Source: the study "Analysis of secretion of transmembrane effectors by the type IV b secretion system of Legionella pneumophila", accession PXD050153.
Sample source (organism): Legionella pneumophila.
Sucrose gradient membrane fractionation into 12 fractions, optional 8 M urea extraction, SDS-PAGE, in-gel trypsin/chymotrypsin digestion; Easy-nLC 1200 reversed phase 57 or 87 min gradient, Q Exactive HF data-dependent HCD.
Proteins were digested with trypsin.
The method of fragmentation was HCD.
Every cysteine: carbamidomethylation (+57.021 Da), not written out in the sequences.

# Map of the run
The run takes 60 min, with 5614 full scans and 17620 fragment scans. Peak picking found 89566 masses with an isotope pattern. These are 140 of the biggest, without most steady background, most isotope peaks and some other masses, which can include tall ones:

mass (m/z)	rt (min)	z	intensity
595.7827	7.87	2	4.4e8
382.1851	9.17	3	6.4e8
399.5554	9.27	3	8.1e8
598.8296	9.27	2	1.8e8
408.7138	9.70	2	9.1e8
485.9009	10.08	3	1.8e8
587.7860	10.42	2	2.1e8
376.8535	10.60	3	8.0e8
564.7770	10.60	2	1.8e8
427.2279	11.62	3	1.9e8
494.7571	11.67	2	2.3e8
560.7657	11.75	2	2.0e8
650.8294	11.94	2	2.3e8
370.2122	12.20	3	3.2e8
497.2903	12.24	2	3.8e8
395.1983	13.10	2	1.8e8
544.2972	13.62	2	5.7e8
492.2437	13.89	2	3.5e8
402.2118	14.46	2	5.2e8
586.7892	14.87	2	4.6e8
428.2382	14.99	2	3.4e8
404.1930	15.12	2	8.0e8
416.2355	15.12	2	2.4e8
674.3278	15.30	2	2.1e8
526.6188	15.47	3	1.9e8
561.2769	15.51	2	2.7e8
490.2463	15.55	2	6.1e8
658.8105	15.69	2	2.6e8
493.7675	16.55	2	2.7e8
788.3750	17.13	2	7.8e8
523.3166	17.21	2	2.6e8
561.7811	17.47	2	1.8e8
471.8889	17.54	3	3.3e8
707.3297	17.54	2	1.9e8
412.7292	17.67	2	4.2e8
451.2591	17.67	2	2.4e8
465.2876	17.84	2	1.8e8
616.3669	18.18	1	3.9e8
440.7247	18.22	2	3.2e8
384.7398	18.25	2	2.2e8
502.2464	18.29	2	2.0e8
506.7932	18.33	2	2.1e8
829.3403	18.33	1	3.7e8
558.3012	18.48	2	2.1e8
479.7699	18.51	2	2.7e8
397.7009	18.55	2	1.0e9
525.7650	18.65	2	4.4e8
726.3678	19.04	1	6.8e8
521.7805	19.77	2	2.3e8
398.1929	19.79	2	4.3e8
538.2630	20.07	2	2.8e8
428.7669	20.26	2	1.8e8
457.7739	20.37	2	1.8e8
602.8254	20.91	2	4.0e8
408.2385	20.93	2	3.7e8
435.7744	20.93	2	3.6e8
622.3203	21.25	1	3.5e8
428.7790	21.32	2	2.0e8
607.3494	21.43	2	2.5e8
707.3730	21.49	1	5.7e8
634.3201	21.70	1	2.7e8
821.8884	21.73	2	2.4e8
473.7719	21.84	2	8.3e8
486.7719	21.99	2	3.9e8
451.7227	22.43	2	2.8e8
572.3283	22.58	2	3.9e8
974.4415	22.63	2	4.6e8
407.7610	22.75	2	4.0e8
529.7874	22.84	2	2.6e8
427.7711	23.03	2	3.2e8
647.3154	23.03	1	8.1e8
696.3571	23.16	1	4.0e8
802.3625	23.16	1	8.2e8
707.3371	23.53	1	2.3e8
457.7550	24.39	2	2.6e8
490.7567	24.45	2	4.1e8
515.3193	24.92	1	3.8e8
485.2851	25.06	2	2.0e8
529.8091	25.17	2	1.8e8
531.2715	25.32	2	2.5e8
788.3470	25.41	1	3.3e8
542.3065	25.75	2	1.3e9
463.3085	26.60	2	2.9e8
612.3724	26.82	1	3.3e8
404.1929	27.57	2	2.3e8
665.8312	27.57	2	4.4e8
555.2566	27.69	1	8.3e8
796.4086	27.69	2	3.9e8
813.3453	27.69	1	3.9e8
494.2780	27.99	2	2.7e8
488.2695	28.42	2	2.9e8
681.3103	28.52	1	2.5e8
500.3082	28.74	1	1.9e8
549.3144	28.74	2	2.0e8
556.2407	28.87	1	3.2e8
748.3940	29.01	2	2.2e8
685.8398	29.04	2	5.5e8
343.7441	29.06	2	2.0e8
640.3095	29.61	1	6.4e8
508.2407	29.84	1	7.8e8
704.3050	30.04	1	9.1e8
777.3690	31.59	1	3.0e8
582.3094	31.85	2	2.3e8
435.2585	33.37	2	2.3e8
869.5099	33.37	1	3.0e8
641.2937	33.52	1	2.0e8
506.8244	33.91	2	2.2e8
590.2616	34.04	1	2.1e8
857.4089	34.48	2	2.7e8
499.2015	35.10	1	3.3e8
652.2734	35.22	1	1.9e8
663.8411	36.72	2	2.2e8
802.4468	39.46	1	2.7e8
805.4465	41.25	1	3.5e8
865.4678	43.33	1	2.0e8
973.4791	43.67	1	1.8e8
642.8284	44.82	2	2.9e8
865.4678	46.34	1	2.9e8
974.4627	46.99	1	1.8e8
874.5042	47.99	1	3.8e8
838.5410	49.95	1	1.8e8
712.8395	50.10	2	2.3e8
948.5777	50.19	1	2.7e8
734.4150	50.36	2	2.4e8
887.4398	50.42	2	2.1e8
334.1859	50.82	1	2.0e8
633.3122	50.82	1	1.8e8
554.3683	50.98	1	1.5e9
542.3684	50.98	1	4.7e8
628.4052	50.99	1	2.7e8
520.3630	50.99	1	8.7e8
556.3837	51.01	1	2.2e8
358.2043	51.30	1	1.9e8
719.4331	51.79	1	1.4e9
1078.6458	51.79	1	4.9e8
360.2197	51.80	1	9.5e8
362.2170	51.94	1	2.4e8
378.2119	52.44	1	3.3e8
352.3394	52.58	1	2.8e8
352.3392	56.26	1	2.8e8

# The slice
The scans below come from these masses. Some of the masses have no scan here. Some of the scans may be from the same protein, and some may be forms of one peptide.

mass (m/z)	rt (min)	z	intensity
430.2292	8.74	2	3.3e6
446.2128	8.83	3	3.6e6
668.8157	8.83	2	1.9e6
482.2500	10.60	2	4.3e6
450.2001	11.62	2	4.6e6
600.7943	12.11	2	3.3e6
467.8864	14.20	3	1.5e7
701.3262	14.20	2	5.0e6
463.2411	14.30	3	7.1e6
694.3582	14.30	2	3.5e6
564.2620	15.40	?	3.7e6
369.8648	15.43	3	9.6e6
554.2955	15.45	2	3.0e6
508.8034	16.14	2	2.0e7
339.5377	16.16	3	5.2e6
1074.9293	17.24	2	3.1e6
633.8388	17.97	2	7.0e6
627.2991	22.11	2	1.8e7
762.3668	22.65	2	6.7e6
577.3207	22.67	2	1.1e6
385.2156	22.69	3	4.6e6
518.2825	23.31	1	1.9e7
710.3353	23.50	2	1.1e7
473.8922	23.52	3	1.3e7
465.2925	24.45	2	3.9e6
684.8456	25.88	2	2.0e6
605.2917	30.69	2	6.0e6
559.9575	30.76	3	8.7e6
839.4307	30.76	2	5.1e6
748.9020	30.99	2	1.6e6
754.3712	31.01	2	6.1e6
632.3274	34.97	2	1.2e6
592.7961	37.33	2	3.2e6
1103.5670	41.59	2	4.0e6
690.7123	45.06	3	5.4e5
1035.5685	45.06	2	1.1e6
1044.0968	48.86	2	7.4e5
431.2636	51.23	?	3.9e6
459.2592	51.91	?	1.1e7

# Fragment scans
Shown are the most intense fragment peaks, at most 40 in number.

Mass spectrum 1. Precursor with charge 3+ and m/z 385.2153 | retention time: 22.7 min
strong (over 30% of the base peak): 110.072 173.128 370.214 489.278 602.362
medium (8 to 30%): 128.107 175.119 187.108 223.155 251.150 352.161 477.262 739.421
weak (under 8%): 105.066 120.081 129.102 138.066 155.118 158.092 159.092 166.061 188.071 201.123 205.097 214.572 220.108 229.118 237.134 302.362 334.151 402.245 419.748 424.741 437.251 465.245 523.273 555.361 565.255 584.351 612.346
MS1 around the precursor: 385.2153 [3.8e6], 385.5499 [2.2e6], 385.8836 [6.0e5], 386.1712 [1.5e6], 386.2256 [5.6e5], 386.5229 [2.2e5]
Marked peaks:
- 175.119: y(1)
- 402.245: y(3)
- 489.278: y(4)
- 602.362: y(5)
- 739.421: y(6)
- 370.214: y(6)^2
- 419.748: y(7)^2
- 477.262: y(8)^2
- 201.123: b(2)
- 158.092: y(1)-NH3
- 584.351: y(5)-H2O
- 173.128: a(2)
- 223.155: internal HI-CO
- 229.118: internal ID
- 237.134: internal VH
- 251.150: internal HI
- 352.161: internal DVH
- 437.251: internal VHIS
- 465.245: internal IDVH
- 110.072: immonium H
Candidates:
1. SIDVHISNLR [99%]

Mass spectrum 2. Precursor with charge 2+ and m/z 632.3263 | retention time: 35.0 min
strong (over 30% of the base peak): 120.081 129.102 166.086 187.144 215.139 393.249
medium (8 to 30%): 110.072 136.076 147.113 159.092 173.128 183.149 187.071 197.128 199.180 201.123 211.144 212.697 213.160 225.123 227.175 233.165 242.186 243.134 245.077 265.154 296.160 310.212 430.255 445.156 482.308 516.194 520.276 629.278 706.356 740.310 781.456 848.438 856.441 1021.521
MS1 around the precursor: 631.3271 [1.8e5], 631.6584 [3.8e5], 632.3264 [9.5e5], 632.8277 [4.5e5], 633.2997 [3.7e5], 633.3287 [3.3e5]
Marked peaks:
- 166.086: y(1)
- 265.154: y(2)
- 393.249: y(3)
- 1021.521: y(9)
- 243.134: b(2)
- 225.123: b(2)-H2O
- 296.160: b(3)-H2O
- 740.310: b(7)-H2O
- 215.139: a(2)
- 445.156: internal ADEE
- 120.081: immonium F
Candidates:
1. EIADEEAIKVF [80%]

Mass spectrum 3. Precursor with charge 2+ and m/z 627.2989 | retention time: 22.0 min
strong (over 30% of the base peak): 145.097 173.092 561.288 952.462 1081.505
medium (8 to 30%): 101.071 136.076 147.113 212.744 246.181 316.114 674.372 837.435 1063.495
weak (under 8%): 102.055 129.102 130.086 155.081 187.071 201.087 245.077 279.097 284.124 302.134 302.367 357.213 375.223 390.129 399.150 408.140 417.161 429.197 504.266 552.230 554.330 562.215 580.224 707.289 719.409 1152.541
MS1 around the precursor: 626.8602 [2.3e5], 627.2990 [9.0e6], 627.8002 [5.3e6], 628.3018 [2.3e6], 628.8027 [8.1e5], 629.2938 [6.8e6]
Marked peaks:
- 147.113: y(1)
- 246.181: y(2)
- 375.223: y(3)
- 504.266: y(4)
- 561.288: y(5)
- 674.372: y(6)
- 837.435: y(7)
- 952.462: y(8)
- 1081.505: y(9)
- 1152.541: y(10)
- 173.092: b(2)
- 302.134: b(3)
- 417.161: b(4)
- 580.224: b(5)
- 129.102: y(1)-H2O
- 130.086: y(1)-NH3
- 357.213: y(3)-H2O
- 1063.495: y(9)-H2O
- 155.081: b(2)-H2O
- 284.124: b(3)-H2O
- 399.150: b(4)-H2O
- 562.215: b(5)-H2O
- 145.097: a(2)
- 552.230: a(5)
- 187.071: internal GE
- 201.087: internal AE
- 245.077: internal ED
- 279.097: internal DY
- 316.114: internal AED
- 390.129: internal EDY-H2O
- 408.140: internal EDY
- 429.197: internal LGEE
- 102.055: immonium E
- 136.076: immonium Y
Candidates:
1. TAEDYLGEEVK [99%]

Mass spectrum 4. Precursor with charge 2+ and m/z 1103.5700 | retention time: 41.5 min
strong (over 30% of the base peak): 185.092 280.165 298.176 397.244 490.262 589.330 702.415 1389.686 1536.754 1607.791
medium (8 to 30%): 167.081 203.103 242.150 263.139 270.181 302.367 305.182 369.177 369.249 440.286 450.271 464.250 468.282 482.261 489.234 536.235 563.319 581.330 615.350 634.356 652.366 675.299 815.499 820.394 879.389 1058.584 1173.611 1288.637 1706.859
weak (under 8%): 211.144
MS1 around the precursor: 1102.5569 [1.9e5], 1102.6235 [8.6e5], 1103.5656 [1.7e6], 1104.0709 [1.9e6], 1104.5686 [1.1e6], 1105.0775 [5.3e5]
Marked peaks:
- 305.182: y(3)
- 490.262: y(5)
- 589.330: y(6)
- 702.415: y(7)
- 815.499: y(8)
- 1058.584: y(10)
- 1173.611: y(11)
- 1288.637: y(12)
- 1389.686: y(13)
- 1536.754: y(14)
- 1607.791: y(15)
- 1706.859: y(16)
- 203.103: b(2)
- 185.092: b(2)-H2O
- 369.177: b(4)-H2O
- 482.261: b(5)-H2O
- 581.330: b(6)-H2O
- 652.366: b(7)-H2O
- 270.181: internal LVG
- 280.165: internal PSI-H2O
- 298.176: internal PSI
- 397.244: internal PSIV
- 468.282: internal PSIVA
- 615.350: internal PSIVAF
Candidates:
1. TTPSIVAFTDDNEILVGQSAK [99%]

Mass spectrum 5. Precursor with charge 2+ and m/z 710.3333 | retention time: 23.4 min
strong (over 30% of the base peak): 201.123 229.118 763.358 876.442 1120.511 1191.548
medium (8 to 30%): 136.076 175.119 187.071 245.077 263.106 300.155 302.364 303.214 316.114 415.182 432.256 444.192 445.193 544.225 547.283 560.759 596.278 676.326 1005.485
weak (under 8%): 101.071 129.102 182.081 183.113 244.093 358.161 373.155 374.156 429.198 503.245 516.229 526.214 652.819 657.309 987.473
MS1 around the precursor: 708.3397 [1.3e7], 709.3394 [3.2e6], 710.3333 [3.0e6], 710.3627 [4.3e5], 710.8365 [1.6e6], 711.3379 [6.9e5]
Marked peaks:
- 175.119: y(1)
- 303.214: y(2)
- 432.256: y(3)
- 547.283: y(4)
- 676.326: y(5)
- 763.358: y(6)
- 876.442: y(7)
- 1005.485: y(8)
- 503.245: y(8)^2
- 1120.511: y(9)
- 560.759: y(9)^2
- 1191.548: y(10)
- 596.278: y(10)^2
- 652.819: y(11)^2
- 229.118: b(2)
- 300.155: b(3)
- 415.182: b(4)
- 544.225: b(5)
- 657.309: b(6)
- 987.473: y(8)-H2O
- 526.214: b(5)-H2O
- 201.123: a(2)
- 516.229: a(5)
- 187.071: internal AD
- 245.077: internal DE
- 316.114: internal ADE
- 358.161: internal DEL
- 429.198: internal LADE
- 445.193: internal DELS
Candidates:
1. DLADELSEDEKR [99%]

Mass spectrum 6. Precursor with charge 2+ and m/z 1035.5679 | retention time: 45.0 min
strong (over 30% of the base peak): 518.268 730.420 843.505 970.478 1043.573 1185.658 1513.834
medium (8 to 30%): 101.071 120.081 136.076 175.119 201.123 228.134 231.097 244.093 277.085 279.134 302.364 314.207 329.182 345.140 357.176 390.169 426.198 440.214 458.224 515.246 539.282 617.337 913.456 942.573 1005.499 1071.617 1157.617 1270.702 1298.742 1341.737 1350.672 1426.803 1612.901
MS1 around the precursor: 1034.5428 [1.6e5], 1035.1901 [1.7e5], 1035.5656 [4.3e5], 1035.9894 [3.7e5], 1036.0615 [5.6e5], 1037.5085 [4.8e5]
Marked peaks:
- 175.119: y(1)
- 518.268: y(5)
- 617.337: y(6)
- 730.420: y(7)
- 843.505: y(8)
- 942.573: y(9)
- 1071.617: y(10)
- 1185.658: y(11)
- 1298.742: y(12)
- 1426.803: y(13)
- 1513.834: y(14)
- 1612.901: y(15)
- 244.093: b(3)
- 357.176: b(4)
- 458.224: b(5)
- 440.214: b(5)-H2O
- 539.282: b(6)-H2O
- 329.182: a(4)
- 201.123: internal TV
- 228.134: internal IN
- 314.207: internal LTV
- 101.071: immonium Q
Candidates:
1. DAGLTVSQINEVILVGGQTR [99%]

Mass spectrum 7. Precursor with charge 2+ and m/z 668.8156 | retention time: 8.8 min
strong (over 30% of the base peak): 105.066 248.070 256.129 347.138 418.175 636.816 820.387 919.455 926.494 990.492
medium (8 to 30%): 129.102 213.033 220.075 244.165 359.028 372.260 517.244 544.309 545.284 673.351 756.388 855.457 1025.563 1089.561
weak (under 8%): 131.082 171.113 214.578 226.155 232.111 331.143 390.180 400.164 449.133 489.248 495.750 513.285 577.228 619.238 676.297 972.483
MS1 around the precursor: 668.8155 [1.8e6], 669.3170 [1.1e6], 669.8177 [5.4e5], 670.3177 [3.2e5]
Marked peaks:
- 244.165: y(2)
- 372.260: y(3)
- 544.309: y(5)
- 673.351: y(6)
- 820.387: y(7)
- 919.455: y(8)
- 990.492: y(9)
- 495.750: y(9)^2
- 1089.561: y(10)
- 545.284: y(10)^2
- 248.070: b(2)
- 347.138: b(3)
- 418.175: b(4)
- 517.244: b(5)
- 129.102: y(1)-H2O
- 226.155: y(2)-H2O
- 756.388: y(7)-CH4SO
- 855.457: y(8)-CH4SO
- 926.494: y(9)-CH4SO
- 972.483: y(9)-H2O
- 1025.563: y(10)-CH4SO
- 513.285: y(10)-CH4SO^2
- 400.164: b(4)-H2O
- 220.075: a(2)
- 390.180: a(4)
- 489.248: a(5)
- 636.816: prec-CH4SO^2
- 171.113: internal VA
- 331.143: internal CVA
- 449.133: internal M[+15.9949]EGD
Candidates:
1. SCVAVM[+15.9949]EGDKPK [99%]

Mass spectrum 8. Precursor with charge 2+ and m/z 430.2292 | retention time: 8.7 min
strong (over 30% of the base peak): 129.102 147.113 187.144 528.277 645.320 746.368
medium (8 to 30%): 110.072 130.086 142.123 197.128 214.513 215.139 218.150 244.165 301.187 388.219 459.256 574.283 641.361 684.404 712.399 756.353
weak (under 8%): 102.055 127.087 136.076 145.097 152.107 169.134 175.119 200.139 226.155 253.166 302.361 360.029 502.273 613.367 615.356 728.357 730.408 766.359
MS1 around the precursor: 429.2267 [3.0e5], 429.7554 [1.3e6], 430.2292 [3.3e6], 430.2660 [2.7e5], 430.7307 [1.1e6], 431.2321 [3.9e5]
Marked peaks:
- 147.113: y(1)
- 244.165: y(2)
- 301.187: y(3)
- 388.219: y(4)
- 459.256: y(5)
- 574.283: y(6)
- 645.320: y(7)
- 746.368: y(8)
- 215.139: b(2)
- 129.102: y(1)-H2O
- 130.086: y(1)-NH3
- 226.155: y(2)-H2O
- 728.357: y(8)-H2O
- 197.128: b(2)-H2O
- 187.144: a(2)
Candidates:
1. ITADASGPK [99%]

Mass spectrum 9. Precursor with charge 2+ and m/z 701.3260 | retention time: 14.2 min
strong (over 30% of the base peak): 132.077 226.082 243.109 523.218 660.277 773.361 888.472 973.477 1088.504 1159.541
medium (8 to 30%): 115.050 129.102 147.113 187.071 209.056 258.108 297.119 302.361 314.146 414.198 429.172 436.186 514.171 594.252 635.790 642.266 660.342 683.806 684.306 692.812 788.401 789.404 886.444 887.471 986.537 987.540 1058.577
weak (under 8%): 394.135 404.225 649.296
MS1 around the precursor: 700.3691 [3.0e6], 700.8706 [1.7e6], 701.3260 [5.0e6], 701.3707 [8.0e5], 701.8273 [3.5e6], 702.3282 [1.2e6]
Marked peaks:
- 147.113: y(1)
- 436.186: y(3)
- 523.218: y(4)
- 660.277: y(5)
- 773.361: y(6)
- 886.444: y(7)
- 973.477: y(8)
- 1088.504: y(9)
- 1159.541: y(10)
- 243.109: b(2)
- 314.146: b(3)
- 429.172: b(4)
- 129.102: y(1)-H2O
- 642.266: y(5)-H2O
- 635.790: y(11)-NH3^2
- 226.082: b(2)-NH3
- 297.119: b(3)-NH3
- 692.812: prec-NH3^2
- 187.071: internal AD
- 514.171: internal HSCE
Candidates:
1. NQADSLIHSCEK [99%]

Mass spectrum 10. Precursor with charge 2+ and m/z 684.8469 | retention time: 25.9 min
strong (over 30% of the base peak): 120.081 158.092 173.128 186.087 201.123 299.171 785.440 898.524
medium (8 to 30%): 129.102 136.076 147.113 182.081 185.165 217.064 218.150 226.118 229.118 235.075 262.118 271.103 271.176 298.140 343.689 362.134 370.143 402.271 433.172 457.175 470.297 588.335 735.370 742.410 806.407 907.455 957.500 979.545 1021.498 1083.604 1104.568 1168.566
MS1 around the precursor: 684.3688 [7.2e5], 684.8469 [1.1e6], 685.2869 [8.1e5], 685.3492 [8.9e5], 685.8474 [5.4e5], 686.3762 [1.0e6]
Marked peaks:
- 147.113: y(1)
- 218.150: y(2)
- 402.271: y(4)
- 588.335: y(6)
- 735.370: y(7)
- 806.407: y(8)
- 907.455: y(9)
- 1021.498: y(10)
- 1168.566: y(11)
- 201.123: b(2)
- 129.102: y(1)-H2O
- 742.410: y(8)-CH4SO
- 957.500: y(10)-CH4SO
- 1104.568: y(11)-CH4SO
- 173.128: a(2)
- 120.081: immonium F
Candidates:
1. TVFNTAM[+15.9949]ADALAK [99%]

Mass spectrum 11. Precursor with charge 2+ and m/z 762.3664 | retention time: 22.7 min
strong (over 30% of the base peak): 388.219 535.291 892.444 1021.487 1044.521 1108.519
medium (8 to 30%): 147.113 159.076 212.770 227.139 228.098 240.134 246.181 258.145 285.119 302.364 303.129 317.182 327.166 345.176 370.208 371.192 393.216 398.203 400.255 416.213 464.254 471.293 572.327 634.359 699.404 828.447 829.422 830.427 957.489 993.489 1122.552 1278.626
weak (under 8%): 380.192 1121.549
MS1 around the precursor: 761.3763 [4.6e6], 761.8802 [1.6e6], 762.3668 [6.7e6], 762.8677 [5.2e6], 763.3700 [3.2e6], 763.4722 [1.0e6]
Marked peaks:
- 147.113: y(1)
- 246.181: y(2)
- 393.216: y(3)
- 464.254: y(4)
- 535.291: y(5)
- 634.359: y(6)
- 892.444: y(8)
- 1021.487: y(9)
- 1108.519: y(10)
- 1278.626: y(12)
- 159.076: b(2)
- 303.129: b(4)
- 416.213: b(5)
- 400.255: y(4)-CH4SO
- 471.293: y(5)-CH4SO
- 699.404: y(7)-CH4SO
- 828.447: y(8)-CH4SO
- 957.489: y(9)-CH4SO
- 1044.521: y(10)-CH4SO
- 228.098: b(3)-H2O
- 285.119: b(4)-H2O
- 398.203: b(5)-H2O
- 388.219: a(5)
- 240.134: internal SGL-H2O
- 258.145: internal SGL
- 345.176: internal SSGL
- 371.192: internal EVAA
Candidates:
1. ASSGLSEEEVAAM[+15.9949]VK [99%]

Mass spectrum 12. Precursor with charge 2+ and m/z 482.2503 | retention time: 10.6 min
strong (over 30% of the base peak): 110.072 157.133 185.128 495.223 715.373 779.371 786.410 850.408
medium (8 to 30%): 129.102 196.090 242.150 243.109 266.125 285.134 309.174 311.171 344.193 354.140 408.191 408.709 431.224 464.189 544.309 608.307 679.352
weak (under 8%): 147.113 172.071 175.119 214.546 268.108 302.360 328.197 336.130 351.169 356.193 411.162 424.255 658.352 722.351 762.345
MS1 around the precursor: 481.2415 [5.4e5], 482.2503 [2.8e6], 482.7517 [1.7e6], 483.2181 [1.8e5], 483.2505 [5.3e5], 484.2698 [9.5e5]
Marked peaks:
- 147.113: y(1)
- 351.169: y(3)
- 408.191: y(4)
- 495.223: y(5)
- 608.307: y(6)
- 722.351: y(7)
- 779.371: y(8)
- 850.408: y(9)
- 185.128: b(2)
- 242.150: b(3)
- 356.193: b(4)
- 129.102: y(1)-H2O
- 344.193: y(4)-CH4SO
- 431.224: y(5)-CH4SO
- 544.309: y(6)-CH4SO
- 658.352: y(7)-CH4SO
- 715.373: y(8)-CH4SO
- 762.345: y(8)-NH3
- 786.410: y(9)-CH4SO
- 157.133: a(2)
- 328.197: a(4)
- 172.071: internal GN
- 243.109: internal AGN
Candidates:
1. LAGNLSGGM[+15.9949]K [99%]

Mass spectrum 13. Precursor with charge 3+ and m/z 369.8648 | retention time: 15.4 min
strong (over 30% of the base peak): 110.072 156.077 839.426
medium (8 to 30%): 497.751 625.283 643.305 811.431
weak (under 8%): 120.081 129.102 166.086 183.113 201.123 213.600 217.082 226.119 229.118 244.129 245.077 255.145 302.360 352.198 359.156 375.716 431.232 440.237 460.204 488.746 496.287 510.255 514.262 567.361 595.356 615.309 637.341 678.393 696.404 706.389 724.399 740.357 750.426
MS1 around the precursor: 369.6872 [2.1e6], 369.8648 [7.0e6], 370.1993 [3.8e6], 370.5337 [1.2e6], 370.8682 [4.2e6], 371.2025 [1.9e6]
Marked peaks:
- 156.077: y(1)
- 255.145: y(2)
- 352.198: y(3)
- 637.341: y(5)
- 750.426: y(6)
- 375.716: y(6)^2
- 440.237: y(7)^2
- 497.751: y(8)^2
- 229.118: b(2)
- 431.232: y(7)-H2O^2
- 488.746: y(8)-H2O^2
- 201.123: a(2)
- 217.082: internal DE-CO
- 245.077: internal DE
- 496.287: internal LREP
- 514.262: internal DELR
- 110.072: immonium H
Candidates:
1. LDELREPVH [99%]

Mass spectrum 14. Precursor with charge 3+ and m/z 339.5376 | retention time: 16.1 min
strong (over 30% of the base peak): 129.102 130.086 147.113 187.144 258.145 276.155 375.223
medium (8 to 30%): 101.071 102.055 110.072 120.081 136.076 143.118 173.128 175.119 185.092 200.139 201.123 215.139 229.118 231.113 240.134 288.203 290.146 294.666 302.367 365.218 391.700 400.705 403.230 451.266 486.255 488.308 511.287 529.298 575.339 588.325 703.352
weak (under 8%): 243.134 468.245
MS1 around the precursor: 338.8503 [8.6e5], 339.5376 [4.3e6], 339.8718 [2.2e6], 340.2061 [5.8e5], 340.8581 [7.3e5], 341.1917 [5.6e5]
Marked peaks:
- 147.113: y(1)
- 276.155: y(2)
- 375.223: y(3)
- 488.308: y(4)
- 575.339: y(5)
- 200.139: b(2)
- 529.298: b(5)
- 129.102: y(1)-H2O
- 130.086: y(1)-NH3
- 258.145: y(2)-H2O
- 511.287: b(5)-H2O
- 102.055: immonium E
Candidates:
1. AKLESLVEK [99%]

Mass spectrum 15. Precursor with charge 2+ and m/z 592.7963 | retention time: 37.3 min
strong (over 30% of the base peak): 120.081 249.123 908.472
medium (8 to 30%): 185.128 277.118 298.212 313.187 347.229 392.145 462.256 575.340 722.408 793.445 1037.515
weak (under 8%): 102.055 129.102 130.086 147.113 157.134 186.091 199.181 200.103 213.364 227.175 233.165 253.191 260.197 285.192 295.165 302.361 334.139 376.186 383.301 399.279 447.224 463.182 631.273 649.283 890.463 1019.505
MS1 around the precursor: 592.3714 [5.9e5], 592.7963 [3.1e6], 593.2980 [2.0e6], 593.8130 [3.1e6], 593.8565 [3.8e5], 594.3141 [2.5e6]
Marked peaks:
- 147.113: y(1)
- 260.197: y(2)
- 347.229: y(3)
- 462.256: y(4)
- 575.340: y(5)
- 722.408: y(6)
- 793.445: y(7)
- 908.472: y(8)
- 1037.515: y(9)
- 277.118: b(2)
- 392.145: b(3)
- 463.182: b(4)
- 129.102: y(1)-H2O
- 130.086: y(1)-NH3
- 890.463: y(8)-H2O
- 1019.505: y(9)-H2O
- 249.123: a(2)
- 334.139: internal DAF
- 376.186: internal FID
- 447.224: internal DAFI
- 102.055: immonium E
- 120.081: immonium F
Candidates:
1. FEDAFIDSLK [99%]

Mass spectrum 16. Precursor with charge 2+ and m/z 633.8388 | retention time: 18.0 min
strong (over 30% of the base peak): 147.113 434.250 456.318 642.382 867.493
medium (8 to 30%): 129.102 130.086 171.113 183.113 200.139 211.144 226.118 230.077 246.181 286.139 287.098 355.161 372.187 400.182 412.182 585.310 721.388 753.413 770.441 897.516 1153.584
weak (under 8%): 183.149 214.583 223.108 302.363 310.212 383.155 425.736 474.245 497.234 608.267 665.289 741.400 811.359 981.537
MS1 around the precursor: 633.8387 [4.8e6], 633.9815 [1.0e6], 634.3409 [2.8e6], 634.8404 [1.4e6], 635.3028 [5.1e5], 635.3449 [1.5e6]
Marked peaks:
- 147.113: y(1)
- 246.181: y(2)
- 456.318: y(4)
- 642.382: y(6)
- 770.441: y(7)
- 867.493: y(8)
- 434.250: y(8)^2
- 981.537: y(9)
- 1153.584: y(11)
- 171.113: b(2)
- 286.139: b(3)
- 400.182: b(4)
- 497.234: b(5)
- 811.359: b(8)
- 129.102: y(1)-H2O
- 130.086: y(1)-NH3
- 753.413: y(7)-NH3
- 425.736: y(8)-NH3^2
- 383.155: b(4)-NH3
- 608.267: b(6)-NH3
- 665.289: b(7)-NH3
- 372.187: a(4)
- 183.149: internal PL-CO
- 211.144: internal PL
- 226.118: internal PQ
- 230.077: internal DN
- 287.098: internal GDN
- 310.212: internal PLV
- 412.182: internal PQGE
Candidates:
1. LGDNPQGEPLVK [99%]

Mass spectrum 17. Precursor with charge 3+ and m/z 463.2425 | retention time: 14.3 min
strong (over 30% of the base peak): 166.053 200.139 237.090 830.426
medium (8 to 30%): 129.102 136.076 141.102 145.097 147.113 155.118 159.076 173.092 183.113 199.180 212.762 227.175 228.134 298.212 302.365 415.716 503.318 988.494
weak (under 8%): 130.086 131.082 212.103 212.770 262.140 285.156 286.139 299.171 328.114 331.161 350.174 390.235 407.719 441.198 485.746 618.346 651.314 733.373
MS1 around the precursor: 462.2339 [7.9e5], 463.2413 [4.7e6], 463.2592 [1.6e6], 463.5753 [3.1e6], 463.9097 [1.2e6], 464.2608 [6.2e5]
Marked peaks:
- 147.113: y(1)
- 262.140: y(2)
- 390.235: y(3)
- 503.318: y(4)
- 618.346: y(5)
- 733.373: y(6)
- 830.426: y(7)
- 415.716: y(7)^2
- 988.494: y(9)
- 228.134: b(2)
- 299.171: b(3)
- 129.102: y(1)-H2O
- 130.086: y(1)-NH3
- 485.746: y(9)-H2O^2
- 200.139: a(2)
- 131.082: internal TG-CO
- 145.097: internal AT-CO
- 159.076: internal TG
- 173.092: internal AT
- 328.114: internal PDD
- 331.161: internal ATGT
- 441.198: internal PDDL
Candidates:
1. NIATGTPDDLKDK [99%]

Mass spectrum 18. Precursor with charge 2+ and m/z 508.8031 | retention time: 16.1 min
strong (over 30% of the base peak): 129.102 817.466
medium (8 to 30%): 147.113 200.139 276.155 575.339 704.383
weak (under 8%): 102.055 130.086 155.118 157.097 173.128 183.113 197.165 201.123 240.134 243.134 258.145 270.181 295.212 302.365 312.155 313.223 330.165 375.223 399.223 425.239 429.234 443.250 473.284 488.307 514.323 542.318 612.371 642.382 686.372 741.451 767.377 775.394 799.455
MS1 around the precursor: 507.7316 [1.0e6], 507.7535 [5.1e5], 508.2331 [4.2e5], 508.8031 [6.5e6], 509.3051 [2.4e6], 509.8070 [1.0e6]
Same neutral mass as scan 14, in a different charge state and at about the same time. Recurring here: scan 14's b(2), y(1), y(2), y(3), y(4) and y(5).
Marked peaks:
- 147.113: y(1)
- 276.155: y(2)
- 375.223: y(3)
- 488.307: y(4)
- 575.339: y(5)
- 704.383: y(6)
- 817.466: y(7)
- 473.284: y(8)^2
- 200.139: b(2)
- 313.223: b(3)
- 642.382: b(6)
- 741.451: b(7)
- 129.102: y(1)-H2O
- 130.086: y(1)-NH3
- 258.145: y(2)-H2O
- 686.372: y(6)-H2O
- 799.455: y(7)-H2O
- 183.113: b(2)-NH3
- 295.212: b(3)-H2O
- 425.239: b(4)-NH3
- 173.128: internal SL-CO
- 201.123: internal SL
- 243.134: internal LE
- 312.155: internal LES-H2O
- 330.165: internal LES
- 429.234: internal ESLV
- 443.250: internal LESL
- 102.055: immonium E
Candidates:
1. AKLESLVEK [99%]

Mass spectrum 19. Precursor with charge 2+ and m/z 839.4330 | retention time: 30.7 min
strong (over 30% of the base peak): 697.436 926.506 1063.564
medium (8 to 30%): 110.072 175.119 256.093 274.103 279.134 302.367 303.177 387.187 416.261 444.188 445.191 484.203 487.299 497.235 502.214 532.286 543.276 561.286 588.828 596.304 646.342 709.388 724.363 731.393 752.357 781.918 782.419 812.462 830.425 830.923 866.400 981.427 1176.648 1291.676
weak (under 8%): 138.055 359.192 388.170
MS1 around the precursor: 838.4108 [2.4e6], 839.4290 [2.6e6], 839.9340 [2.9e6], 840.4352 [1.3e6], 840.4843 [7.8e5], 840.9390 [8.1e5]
Marked peaks:
- 175.119: y(1)
- 303.177: y(2)
- 416.261: y(3)
- 487.299: y(4)
- 697.436: y(6)
- 812.462: y(7)
- 926.506: y(8)
- 1063.564: y(9)
- 532.286: y(9)^2
- 1176.648: y(10)
- 588.828: y(10)^2
- 1291.676: y(11)
- 646.342: y(11)^2
- 731.393: y(13)^2
- 781.918: y(14)^2
- 274.103: b(3)
- 387.187: b(4)
- 502.214: b(5)
- 752.357: b(7)
- 866.400: b(8)
- 981.427: b(9)
- 256.093: b(3)-H2O
- 484.203: b(5)-H2O
- 359.192: a(4)
- 724.363: a(7)
- 830.425: prec-H2O^2
- 830.923: prec-NH3^2
- 110.072: immonium H
- 782.419: y(14)^2+i
Candidates:
1. DTGIDLHNDPLALQR [99%]

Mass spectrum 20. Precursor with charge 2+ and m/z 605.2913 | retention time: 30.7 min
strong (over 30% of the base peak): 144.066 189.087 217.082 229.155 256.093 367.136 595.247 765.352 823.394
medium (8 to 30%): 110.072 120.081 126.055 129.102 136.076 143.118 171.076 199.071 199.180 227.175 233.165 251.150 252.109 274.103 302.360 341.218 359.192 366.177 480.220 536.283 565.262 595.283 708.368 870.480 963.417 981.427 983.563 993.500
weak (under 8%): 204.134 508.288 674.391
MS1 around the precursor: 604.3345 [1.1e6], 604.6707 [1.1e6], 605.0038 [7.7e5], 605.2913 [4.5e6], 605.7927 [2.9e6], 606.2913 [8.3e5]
Against scan 19, this peptide measures about 468.28 Da lighter. The peaks in common include that scan's b(3) and b(9). Moved by the same mass: that scan's y(6) to 229.155 (y(2) here), y(9) to 595.283 (y(5) here), y(10) to 708.368 (y(6) here), y(11) to 823.394 (y(7) here).
Marked peaks:
- 229.155: y(2)
- 595.283: y(5)
- 708.368: y(6)
- 823.394: y(7)
- 993.500: y(9)
- 217.082: b(2)
- 274.103: b(3)
- 981.427: b(9)
- 199.071: b(2)-H2O
- 256.093: b(3)-H2O
- 963.417: b(9)-H2O
- 189.087: a(2)
- 251.150: internal LH
- 252.109: internal HN
- 366.177: internal DLH
- 367.136: internal HND
- 480.220: internal DLHN
- 110.072: immonium H
Candidates:
1. DTGIDLHNDPL [99%]

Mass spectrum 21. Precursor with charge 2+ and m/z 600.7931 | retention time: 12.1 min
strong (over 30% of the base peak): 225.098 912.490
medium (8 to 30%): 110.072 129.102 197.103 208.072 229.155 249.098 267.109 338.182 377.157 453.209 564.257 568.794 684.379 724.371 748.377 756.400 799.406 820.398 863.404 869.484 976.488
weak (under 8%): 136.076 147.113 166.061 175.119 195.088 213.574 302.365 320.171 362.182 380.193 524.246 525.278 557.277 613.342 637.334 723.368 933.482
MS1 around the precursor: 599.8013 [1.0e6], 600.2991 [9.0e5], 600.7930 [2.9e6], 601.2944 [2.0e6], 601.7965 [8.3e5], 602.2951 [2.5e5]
Marked peaks:
- 175.119: y(1)
- 564.257: y(4)
- 748.377: y(6)
- 863.404: y(7)
- 976.488: y(8)
- 557.277: y(9)^2
- 225.098: b(2)
- 338.182: b(3)
- 453.209: b(4)
- 524.246: b(5)
- 637.334: b(6)
- 613.342: y(5)-CH4SO
- 684.379: y(6)-CH4SO
- 799.406: y(7)-CH4SO
- 912.490: y(8)-CH4SO
- 525.278: y(9)-CH4SO^2
- 320.171: b(3)-H2O
- 197.103: a(2)
- 568.794: prec-CH4SO^2
- 110.072: immonium H
Candidates:
1. SHLDALQNM[+15.9949]R [99%]

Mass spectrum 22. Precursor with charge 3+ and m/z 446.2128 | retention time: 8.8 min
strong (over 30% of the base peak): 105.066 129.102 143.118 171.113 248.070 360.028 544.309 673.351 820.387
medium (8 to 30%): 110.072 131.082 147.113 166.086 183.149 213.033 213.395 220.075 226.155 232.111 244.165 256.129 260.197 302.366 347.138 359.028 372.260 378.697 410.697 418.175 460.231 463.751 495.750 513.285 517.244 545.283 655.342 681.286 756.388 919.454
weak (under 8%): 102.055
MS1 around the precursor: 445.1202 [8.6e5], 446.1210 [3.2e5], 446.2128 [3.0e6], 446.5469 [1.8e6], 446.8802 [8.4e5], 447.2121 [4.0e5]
The same neutral mass as scan 7, at another charge and at about the same time. The peaks in common include scan 7's y(2), y(3), y(5), y(6), y(7), y(8), y(9)^2 and y(10)^2.
Marked peaks:
- 147.113: y(1)
- 244.165: y(2)
- 372.260: y(3)
- 544.309: y(5)
- 673.351: y(6)
- 820.387: y(7)
- 410.697: y(7)^2
- 919.454: y(8)
- 460.231: y(8)^2
- 495.750: y(9)^2
- 545.283: y(10)^2
- 248.070: b(2)
- 347.138: b(3)
- 418.175: b(4)
- 517.244: b(5)
- 129.102: y(1)-H2O
- 226.155: y(2)-H2O
- 655.342: y(6)-H2O
- 756.388: y(7)-CH4SO
- 378.697: y(7)-CH4SO^2
- 463.751: y(9)-CH4SO^2
- 513.285: y(10)-CH4SO^2
- 220.075: a(2)
- 143.118: internal VA-CO
- 171.113: internal VA
- 102.055: immonium E
Candidates:
1. SCVAVM[+15.9949]EGDKPK [99%]

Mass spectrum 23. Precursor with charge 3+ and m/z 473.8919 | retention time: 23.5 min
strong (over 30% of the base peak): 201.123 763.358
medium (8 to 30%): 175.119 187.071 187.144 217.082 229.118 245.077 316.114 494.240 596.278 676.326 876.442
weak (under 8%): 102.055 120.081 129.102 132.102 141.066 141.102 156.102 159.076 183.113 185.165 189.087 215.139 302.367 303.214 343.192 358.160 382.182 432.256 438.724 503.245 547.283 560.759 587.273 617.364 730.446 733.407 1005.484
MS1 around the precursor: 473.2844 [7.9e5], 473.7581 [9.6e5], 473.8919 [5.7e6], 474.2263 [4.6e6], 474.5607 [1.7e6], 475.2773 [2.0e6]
The same neutral mass as scan 5, in a different charge state and at about the same time. The peaks in common include that scan's y(4), y(5), y(6), y(7), y(8), y(8)^2, y(9)^2 and y(10)^2.
Marked peaks:
- 175.119: y(1)
- 303.214: y(2)
- 432.256: y(3)
- 547.283: y(4)
- 676.326: y(5)
- 763.358: y(6)
- 382.182: y(6)^2
- 876.442: y(7)
- 438.724: y(7)^2
- 1005.484: y(8)
- 503.245: y(8)^2
- 560.759: y(9)^2
- 596.278: y(10)^2
- 229.118: b(2)
- 494.240: y(8)-H2O^2
- 587.273: y(10)-H2O^2
- 201.123: a(2)
- 159.076: internal AD-CO
- 187.071: internal AD
- 189.087: internal SE-CO
- 217.082: internal SE
- 245.077: internal DE
- 316.114: internal ADE
- 358.160: internal DEL
- 102.055: immonium E
Candidates:
1. DLADELSEDEKR [99%]

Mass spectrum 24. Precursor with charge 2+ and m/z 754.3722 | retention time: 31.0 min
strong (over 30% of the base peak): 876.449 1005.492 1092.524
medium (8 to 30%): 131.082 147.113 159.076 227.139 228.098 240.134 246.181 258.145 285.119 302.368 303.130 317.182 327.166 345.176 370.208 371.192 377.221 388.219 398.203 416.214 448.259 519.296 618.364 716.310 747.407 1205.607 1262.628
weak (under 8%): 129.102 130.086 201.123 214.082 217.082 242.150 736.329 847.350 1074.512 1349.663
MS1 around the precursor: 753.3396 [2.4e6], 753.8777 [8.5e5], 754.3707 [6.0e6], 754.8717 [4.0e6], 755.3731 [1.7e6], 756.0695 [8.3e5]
Against scan 11, the neutral mass is about 15.99 Da lighter. The peaks in common include scan 11's b(2), b(4), b(5), y(1) and y(2). Shifted by that mass: scan 11's y(3) to 377.221, y(4) to 448.259, y(5) to 519.296, y(6) to 618.364, y(8) to 876.449.
Marked peaks:
- 147.113: y(1)
- 246.181: y(2)
- 377.221: y(3)
- 448.259: y(4)
- 519.296: y(5)
- 618.364: y(6)
- 747.407: y(7)
- 876.449: y(8)
- 1005.492: y(9)
- 1092.524: y(10)
- 1205.607: y(11)
- 1262.628: y(12)
- 1349.663: y(13)
- 159.076: b(2)
- 303.130: b(4)
- 416.214: b(5)
- 129.102: y(1)-H2O
- 130.086: y(1)-NH3
- 1074.512: y(10)-H2O
- 228.098: b(3)-H2O
- 285.119: b(4)-H2O
- 398.203: b(5)-H2O
- 131.082: a(2)
- 388.219: a(5)
- 201.123: internal LS
- 217.082: internal SE
- 240.134: internal SGL-H2O
- 242.150: internal VAA
- 258.145: internal SGL
- 345.176: internal SSGL
- 371.192: internal EVAA
Candidates:
1. ASSGLSEEEVAAMVK [99%]

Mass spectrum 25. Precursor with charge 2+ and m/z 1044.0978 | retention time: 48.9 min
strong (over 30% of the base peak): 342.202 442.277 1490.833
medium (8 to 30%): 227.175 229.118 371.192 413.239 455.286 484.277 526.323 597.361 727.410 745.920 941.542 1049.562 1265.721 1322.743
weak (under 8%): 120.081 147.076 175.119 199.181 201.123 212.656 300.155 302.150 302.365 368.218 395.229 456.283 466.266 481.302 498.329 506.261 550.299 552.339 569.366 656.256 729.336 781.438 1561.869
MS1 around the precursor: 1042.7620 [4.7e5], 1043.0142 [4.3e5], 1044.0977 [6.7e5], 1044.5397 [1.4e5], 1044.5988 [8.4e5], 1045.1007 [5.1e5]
Marked peaks:
- 175.119: y(1)
- 442.277: y(4)
- 727.410: y(7)
- 941.542: y(9)
- 1265.721: y(12)
- 1322.743: y(13)
- 1490.833: y(15)
- 745.920: y(15)^2
- 1561.869: y(16)
- 781.438: y(16)^2
- 229.118: b(2)
- 342.202: b(3)
- 455.286: b(4)
- 526.323: b(5)
- 597.361: b(6)
- 201.123: a(2)
- 498.329: a(5)
- 569.366: a(6)
- 199.181: internal LL-CO
- 227.175: internal LL
- 550.299: internal PAGPQV
Candidates:
1. DLLLAAPAGPQVTIGLDPGIR [99%]

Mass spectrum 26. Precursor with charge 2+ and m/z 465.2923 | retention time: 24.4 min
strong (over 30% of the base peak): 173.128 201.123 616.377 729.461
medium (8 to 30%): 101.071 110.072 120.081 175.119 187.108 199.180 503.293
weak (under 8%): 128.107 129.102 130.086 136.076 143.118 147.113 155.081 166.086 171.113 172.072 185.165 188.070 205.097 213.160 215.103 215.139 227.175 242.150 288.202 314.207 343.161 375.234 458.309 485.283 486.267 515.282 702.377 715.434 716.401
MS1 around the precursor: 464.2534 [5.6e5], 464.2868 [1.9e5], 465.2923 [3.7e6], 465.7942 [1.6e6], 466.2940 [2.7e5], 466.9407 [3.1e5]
Marked peaks:
- 175.119: y(1)
- 288.202: y(2)
- 375.234: y(3)
- 503.293: y(4)
- 616.377: y(5)
- 729.461: y(6)
- 201.123: b(2)
- 314.207: b(3)
- 485.283: y(4)-H2O
- 486.267: y(4)-NH3
- 173.128: a(2)
- 185.165: internal VI-CO
- 199.180: internal IL-CO
- 213.160: internal VI
- 227.175: internal IL
- 242.150: internal LQ
- 101.071: immonium Q
Candidates:
1. TVILQSIR [99%]

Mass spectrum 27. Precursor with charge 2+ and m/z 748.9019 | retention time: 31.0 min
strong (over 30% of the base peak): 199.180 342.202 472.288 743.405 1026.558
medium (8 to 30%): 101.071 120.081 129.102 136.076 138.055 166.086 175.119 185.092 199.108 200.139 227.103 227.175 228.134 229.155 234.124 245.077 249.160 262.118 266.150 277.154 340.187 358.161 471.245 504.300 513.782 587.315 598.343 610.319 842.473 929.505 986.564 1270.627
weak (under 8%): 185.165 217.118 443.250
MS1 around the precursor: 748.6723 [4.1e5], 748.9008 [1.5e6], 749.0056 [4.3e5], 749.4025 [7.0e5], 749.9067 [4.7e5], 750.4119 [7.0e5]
Marked peaks:
- 175.119: y(1)
- 472.288: y(4)
- 587.315: y(5)
- 743.405: y(7)
- 842.473: y(8)
- 929.505: y(9)
- 1026.558: y(10)
- 513.782: y(10)^2
- 1270.627: y(12)
- 227.175: b(2)
- 342.202: b(3)
- 471.245: b(4)
- 199.180: a(2)
- 443.250: a(4)
- 185.092: internal PS
- 199.108: internal EP-CO
- 227.103: internal EP
- 245.077: internal DE
- 358.161: internal LDE
Candidates:
1. LLDEPSVGVDPISR [99%]

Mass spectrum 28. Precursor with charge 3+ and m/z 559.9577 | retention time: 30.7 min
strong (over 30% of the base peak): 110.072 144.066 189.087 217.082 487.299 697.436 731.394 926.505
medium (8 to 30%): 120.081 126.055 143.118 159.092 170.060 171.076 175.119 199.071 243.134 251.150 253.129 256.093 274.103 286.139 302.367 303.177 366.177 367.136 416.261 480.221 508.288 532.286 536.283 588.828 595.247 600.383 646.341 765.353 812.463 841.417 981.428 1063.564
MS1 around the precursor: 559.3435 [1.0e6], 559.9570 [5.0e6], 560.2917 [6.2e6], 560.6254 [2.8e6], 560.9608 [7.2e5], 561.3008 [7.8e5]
The same neutral mass as scan 19, in a different charge state and at about the same time. The peaks in common include that scan's y(6), y(7), y(8), y(9), y(9)^2, y(10)^2, y(11)^2 and y(13)^2.
Marked peaks:
- 175.119: y(1)
- 303.177: y(2)
- 416.261: y(3)
- 487.299: y(4)
- 600.383: y(5)
- 697.436: y(6)
- 812.463: y(7)
- 926.505: y(8)
- 1063.564: y(9)
- 532.286: y(9)^2
- 588.828: y(10)^2
- 646.341: y(11)^2
- 731.394: y(13)^2
- 217.082: b(2)
- 274.103: b(3)
- 981.428: b(9)
- 199.071: b(2)-H2O
- 256.093: b(3)-H2O
- 189.087: a(2)
- 251.150: internal LH
- 286.139: internal GID
- 366.177: internal DLH
- 367.136: internal HND
- 480.221: internal DLHN
- 110.072: immonium H
Candidates:
1. DTGIDLHNDPLALQR [99%]

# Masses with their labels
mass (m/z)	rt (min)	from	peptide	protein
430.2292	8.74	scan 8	ITADASGPK	dnaK
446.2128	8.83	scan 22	SCVAVM[+15.9949]EGDKPK	dnaK
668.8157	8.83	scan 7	SCVAVM[+15.9949]EGDKPK	dnaK
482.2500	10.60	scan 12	LAGNLSGGM[+15.9949]K	ABC transporter ElsE (Q5ZXS2)
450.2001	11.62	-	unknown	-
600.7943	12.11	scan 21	SHLDALQNM[+15.9949]R	ABC transporter ElsE (Q5ZXS2)
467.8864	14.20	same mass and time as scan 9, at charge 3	NQADSLIHSCEK	dnaK
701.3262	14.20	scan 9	NQADSLIHSCEK	dnaK
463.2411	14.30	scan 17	NIATGTPDDLKDK	ABC transporter ElsE (Q5ZXS2)
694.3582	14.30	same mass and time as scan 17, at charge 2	NIATGTPDDLKDK	ABC transporter ElsE (Q5ZXS2)
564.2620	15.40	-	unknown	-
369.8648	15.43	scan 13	LDELREPVH	ABC transporter ElsE (Q5ZXS2)
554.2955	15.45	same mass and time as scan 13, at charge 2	LDELREPVH	ABC transporter ElsE (Q5ZXS2)
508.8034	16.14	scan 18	AKLESLVEK	dnaK
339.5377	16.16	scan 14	AKLESLVEK	dnaK
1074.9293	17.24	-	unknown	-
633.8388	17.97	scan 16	LGDNPQGEPLVK	cpxR
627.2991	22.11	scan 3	TAEDYLGEEVK	dnaK
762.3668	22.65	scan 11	ASSGLSEEEVAAM[+15.9949]VK	dnaK
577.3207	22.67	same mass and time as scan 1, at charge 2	SIDVHISNLR	cpxR
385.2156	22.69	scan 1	SIDVHISNLR	cpxR
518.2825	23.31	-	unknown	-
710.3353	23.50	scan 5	DLADELSEDEKR	dnaK
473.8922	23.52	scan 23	DLADELSEDEKR	dnaK
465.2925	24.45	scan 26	TVILQSIR	RNA-binding transcriptional accessory protein (A0A2S6EUB8)
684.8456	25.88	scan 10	TVFNTAM[+15.9949]ADALAK	RNA-binding transcriptional accessory protein (A0A2S6EUB8)
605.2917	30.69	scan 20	DTGIDLHNDPL	dnaK
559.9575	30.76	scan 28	DTGIDLHNDPLALQR	dnaK
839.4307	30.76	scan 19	DTGIDLHNDPLALQR	dnaK
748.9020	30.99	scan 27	LLDEPSVGVDPISR	ABC transporter ElsE (Q5ZXS2)
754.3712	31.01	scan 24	ASSGLSEEEVAAMVK	dnaK
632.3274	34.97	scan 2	EIADEEAIKVF (uncertain)	RNA-binding transcriptional accessory protein (A0A2S6EUB8), if the peptide is right
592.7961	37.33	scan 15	FEDAFIDSLK	ABC transporter ElsE (Q5ZXS2)
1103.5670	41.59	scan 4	TTPSIVAFTDDNEILVGQSAK	dnaK
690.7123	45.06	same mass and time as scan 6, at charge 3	DAGLTVSQINEVILVGGQTR	dnaK
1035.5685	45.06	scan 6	DAGLTVSQINEVILVGGQTR	dnaK
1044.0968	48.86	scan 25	DLLLAAPAGPQVTIGLDPGIR	RNA-binding transcriptional accessory protein (A0A2S6EUB8)
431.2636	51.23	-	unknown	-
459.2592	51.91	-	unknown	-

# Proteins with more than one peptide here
- Scans 1 and 16: 2 peptides of CpxR (cpxR, Q7WTV5). These scans cover residues 192-201 and 204-215 of its 226 residues.
- Scans 3, 4, 5, 6, 7, 8, 9, 11, 14, 18, 19, 20, 22, 23, 24 and 28: 11 peptides of Chaperone protein DnaK (dnaK, O32482). These scans cover residues 14-25, 35-55, 126-136, 247-261, 286-294, 303-311, 326-345, 503-517, 537-548 and 552-563 of its 644 residues.
- Scans 10, 25 and 26: 3 peptides of RNA-binding transcriptional accessory protein (C3928_15015, A0A2S6EUB8). These scans cover residues 73-80, 314-334 and 771-783 of its 789 residues. Scan 2 may belong here too.
- Scans 12, 13, 15, 17, 21 and 27: 6 peptides of ABC transporter ElsE (lpg0659, Q5ZXS2). These scans cover residues 137-146, 163-176, 299-308, 417-426, 539-551 and 572-580 of its 580 residues.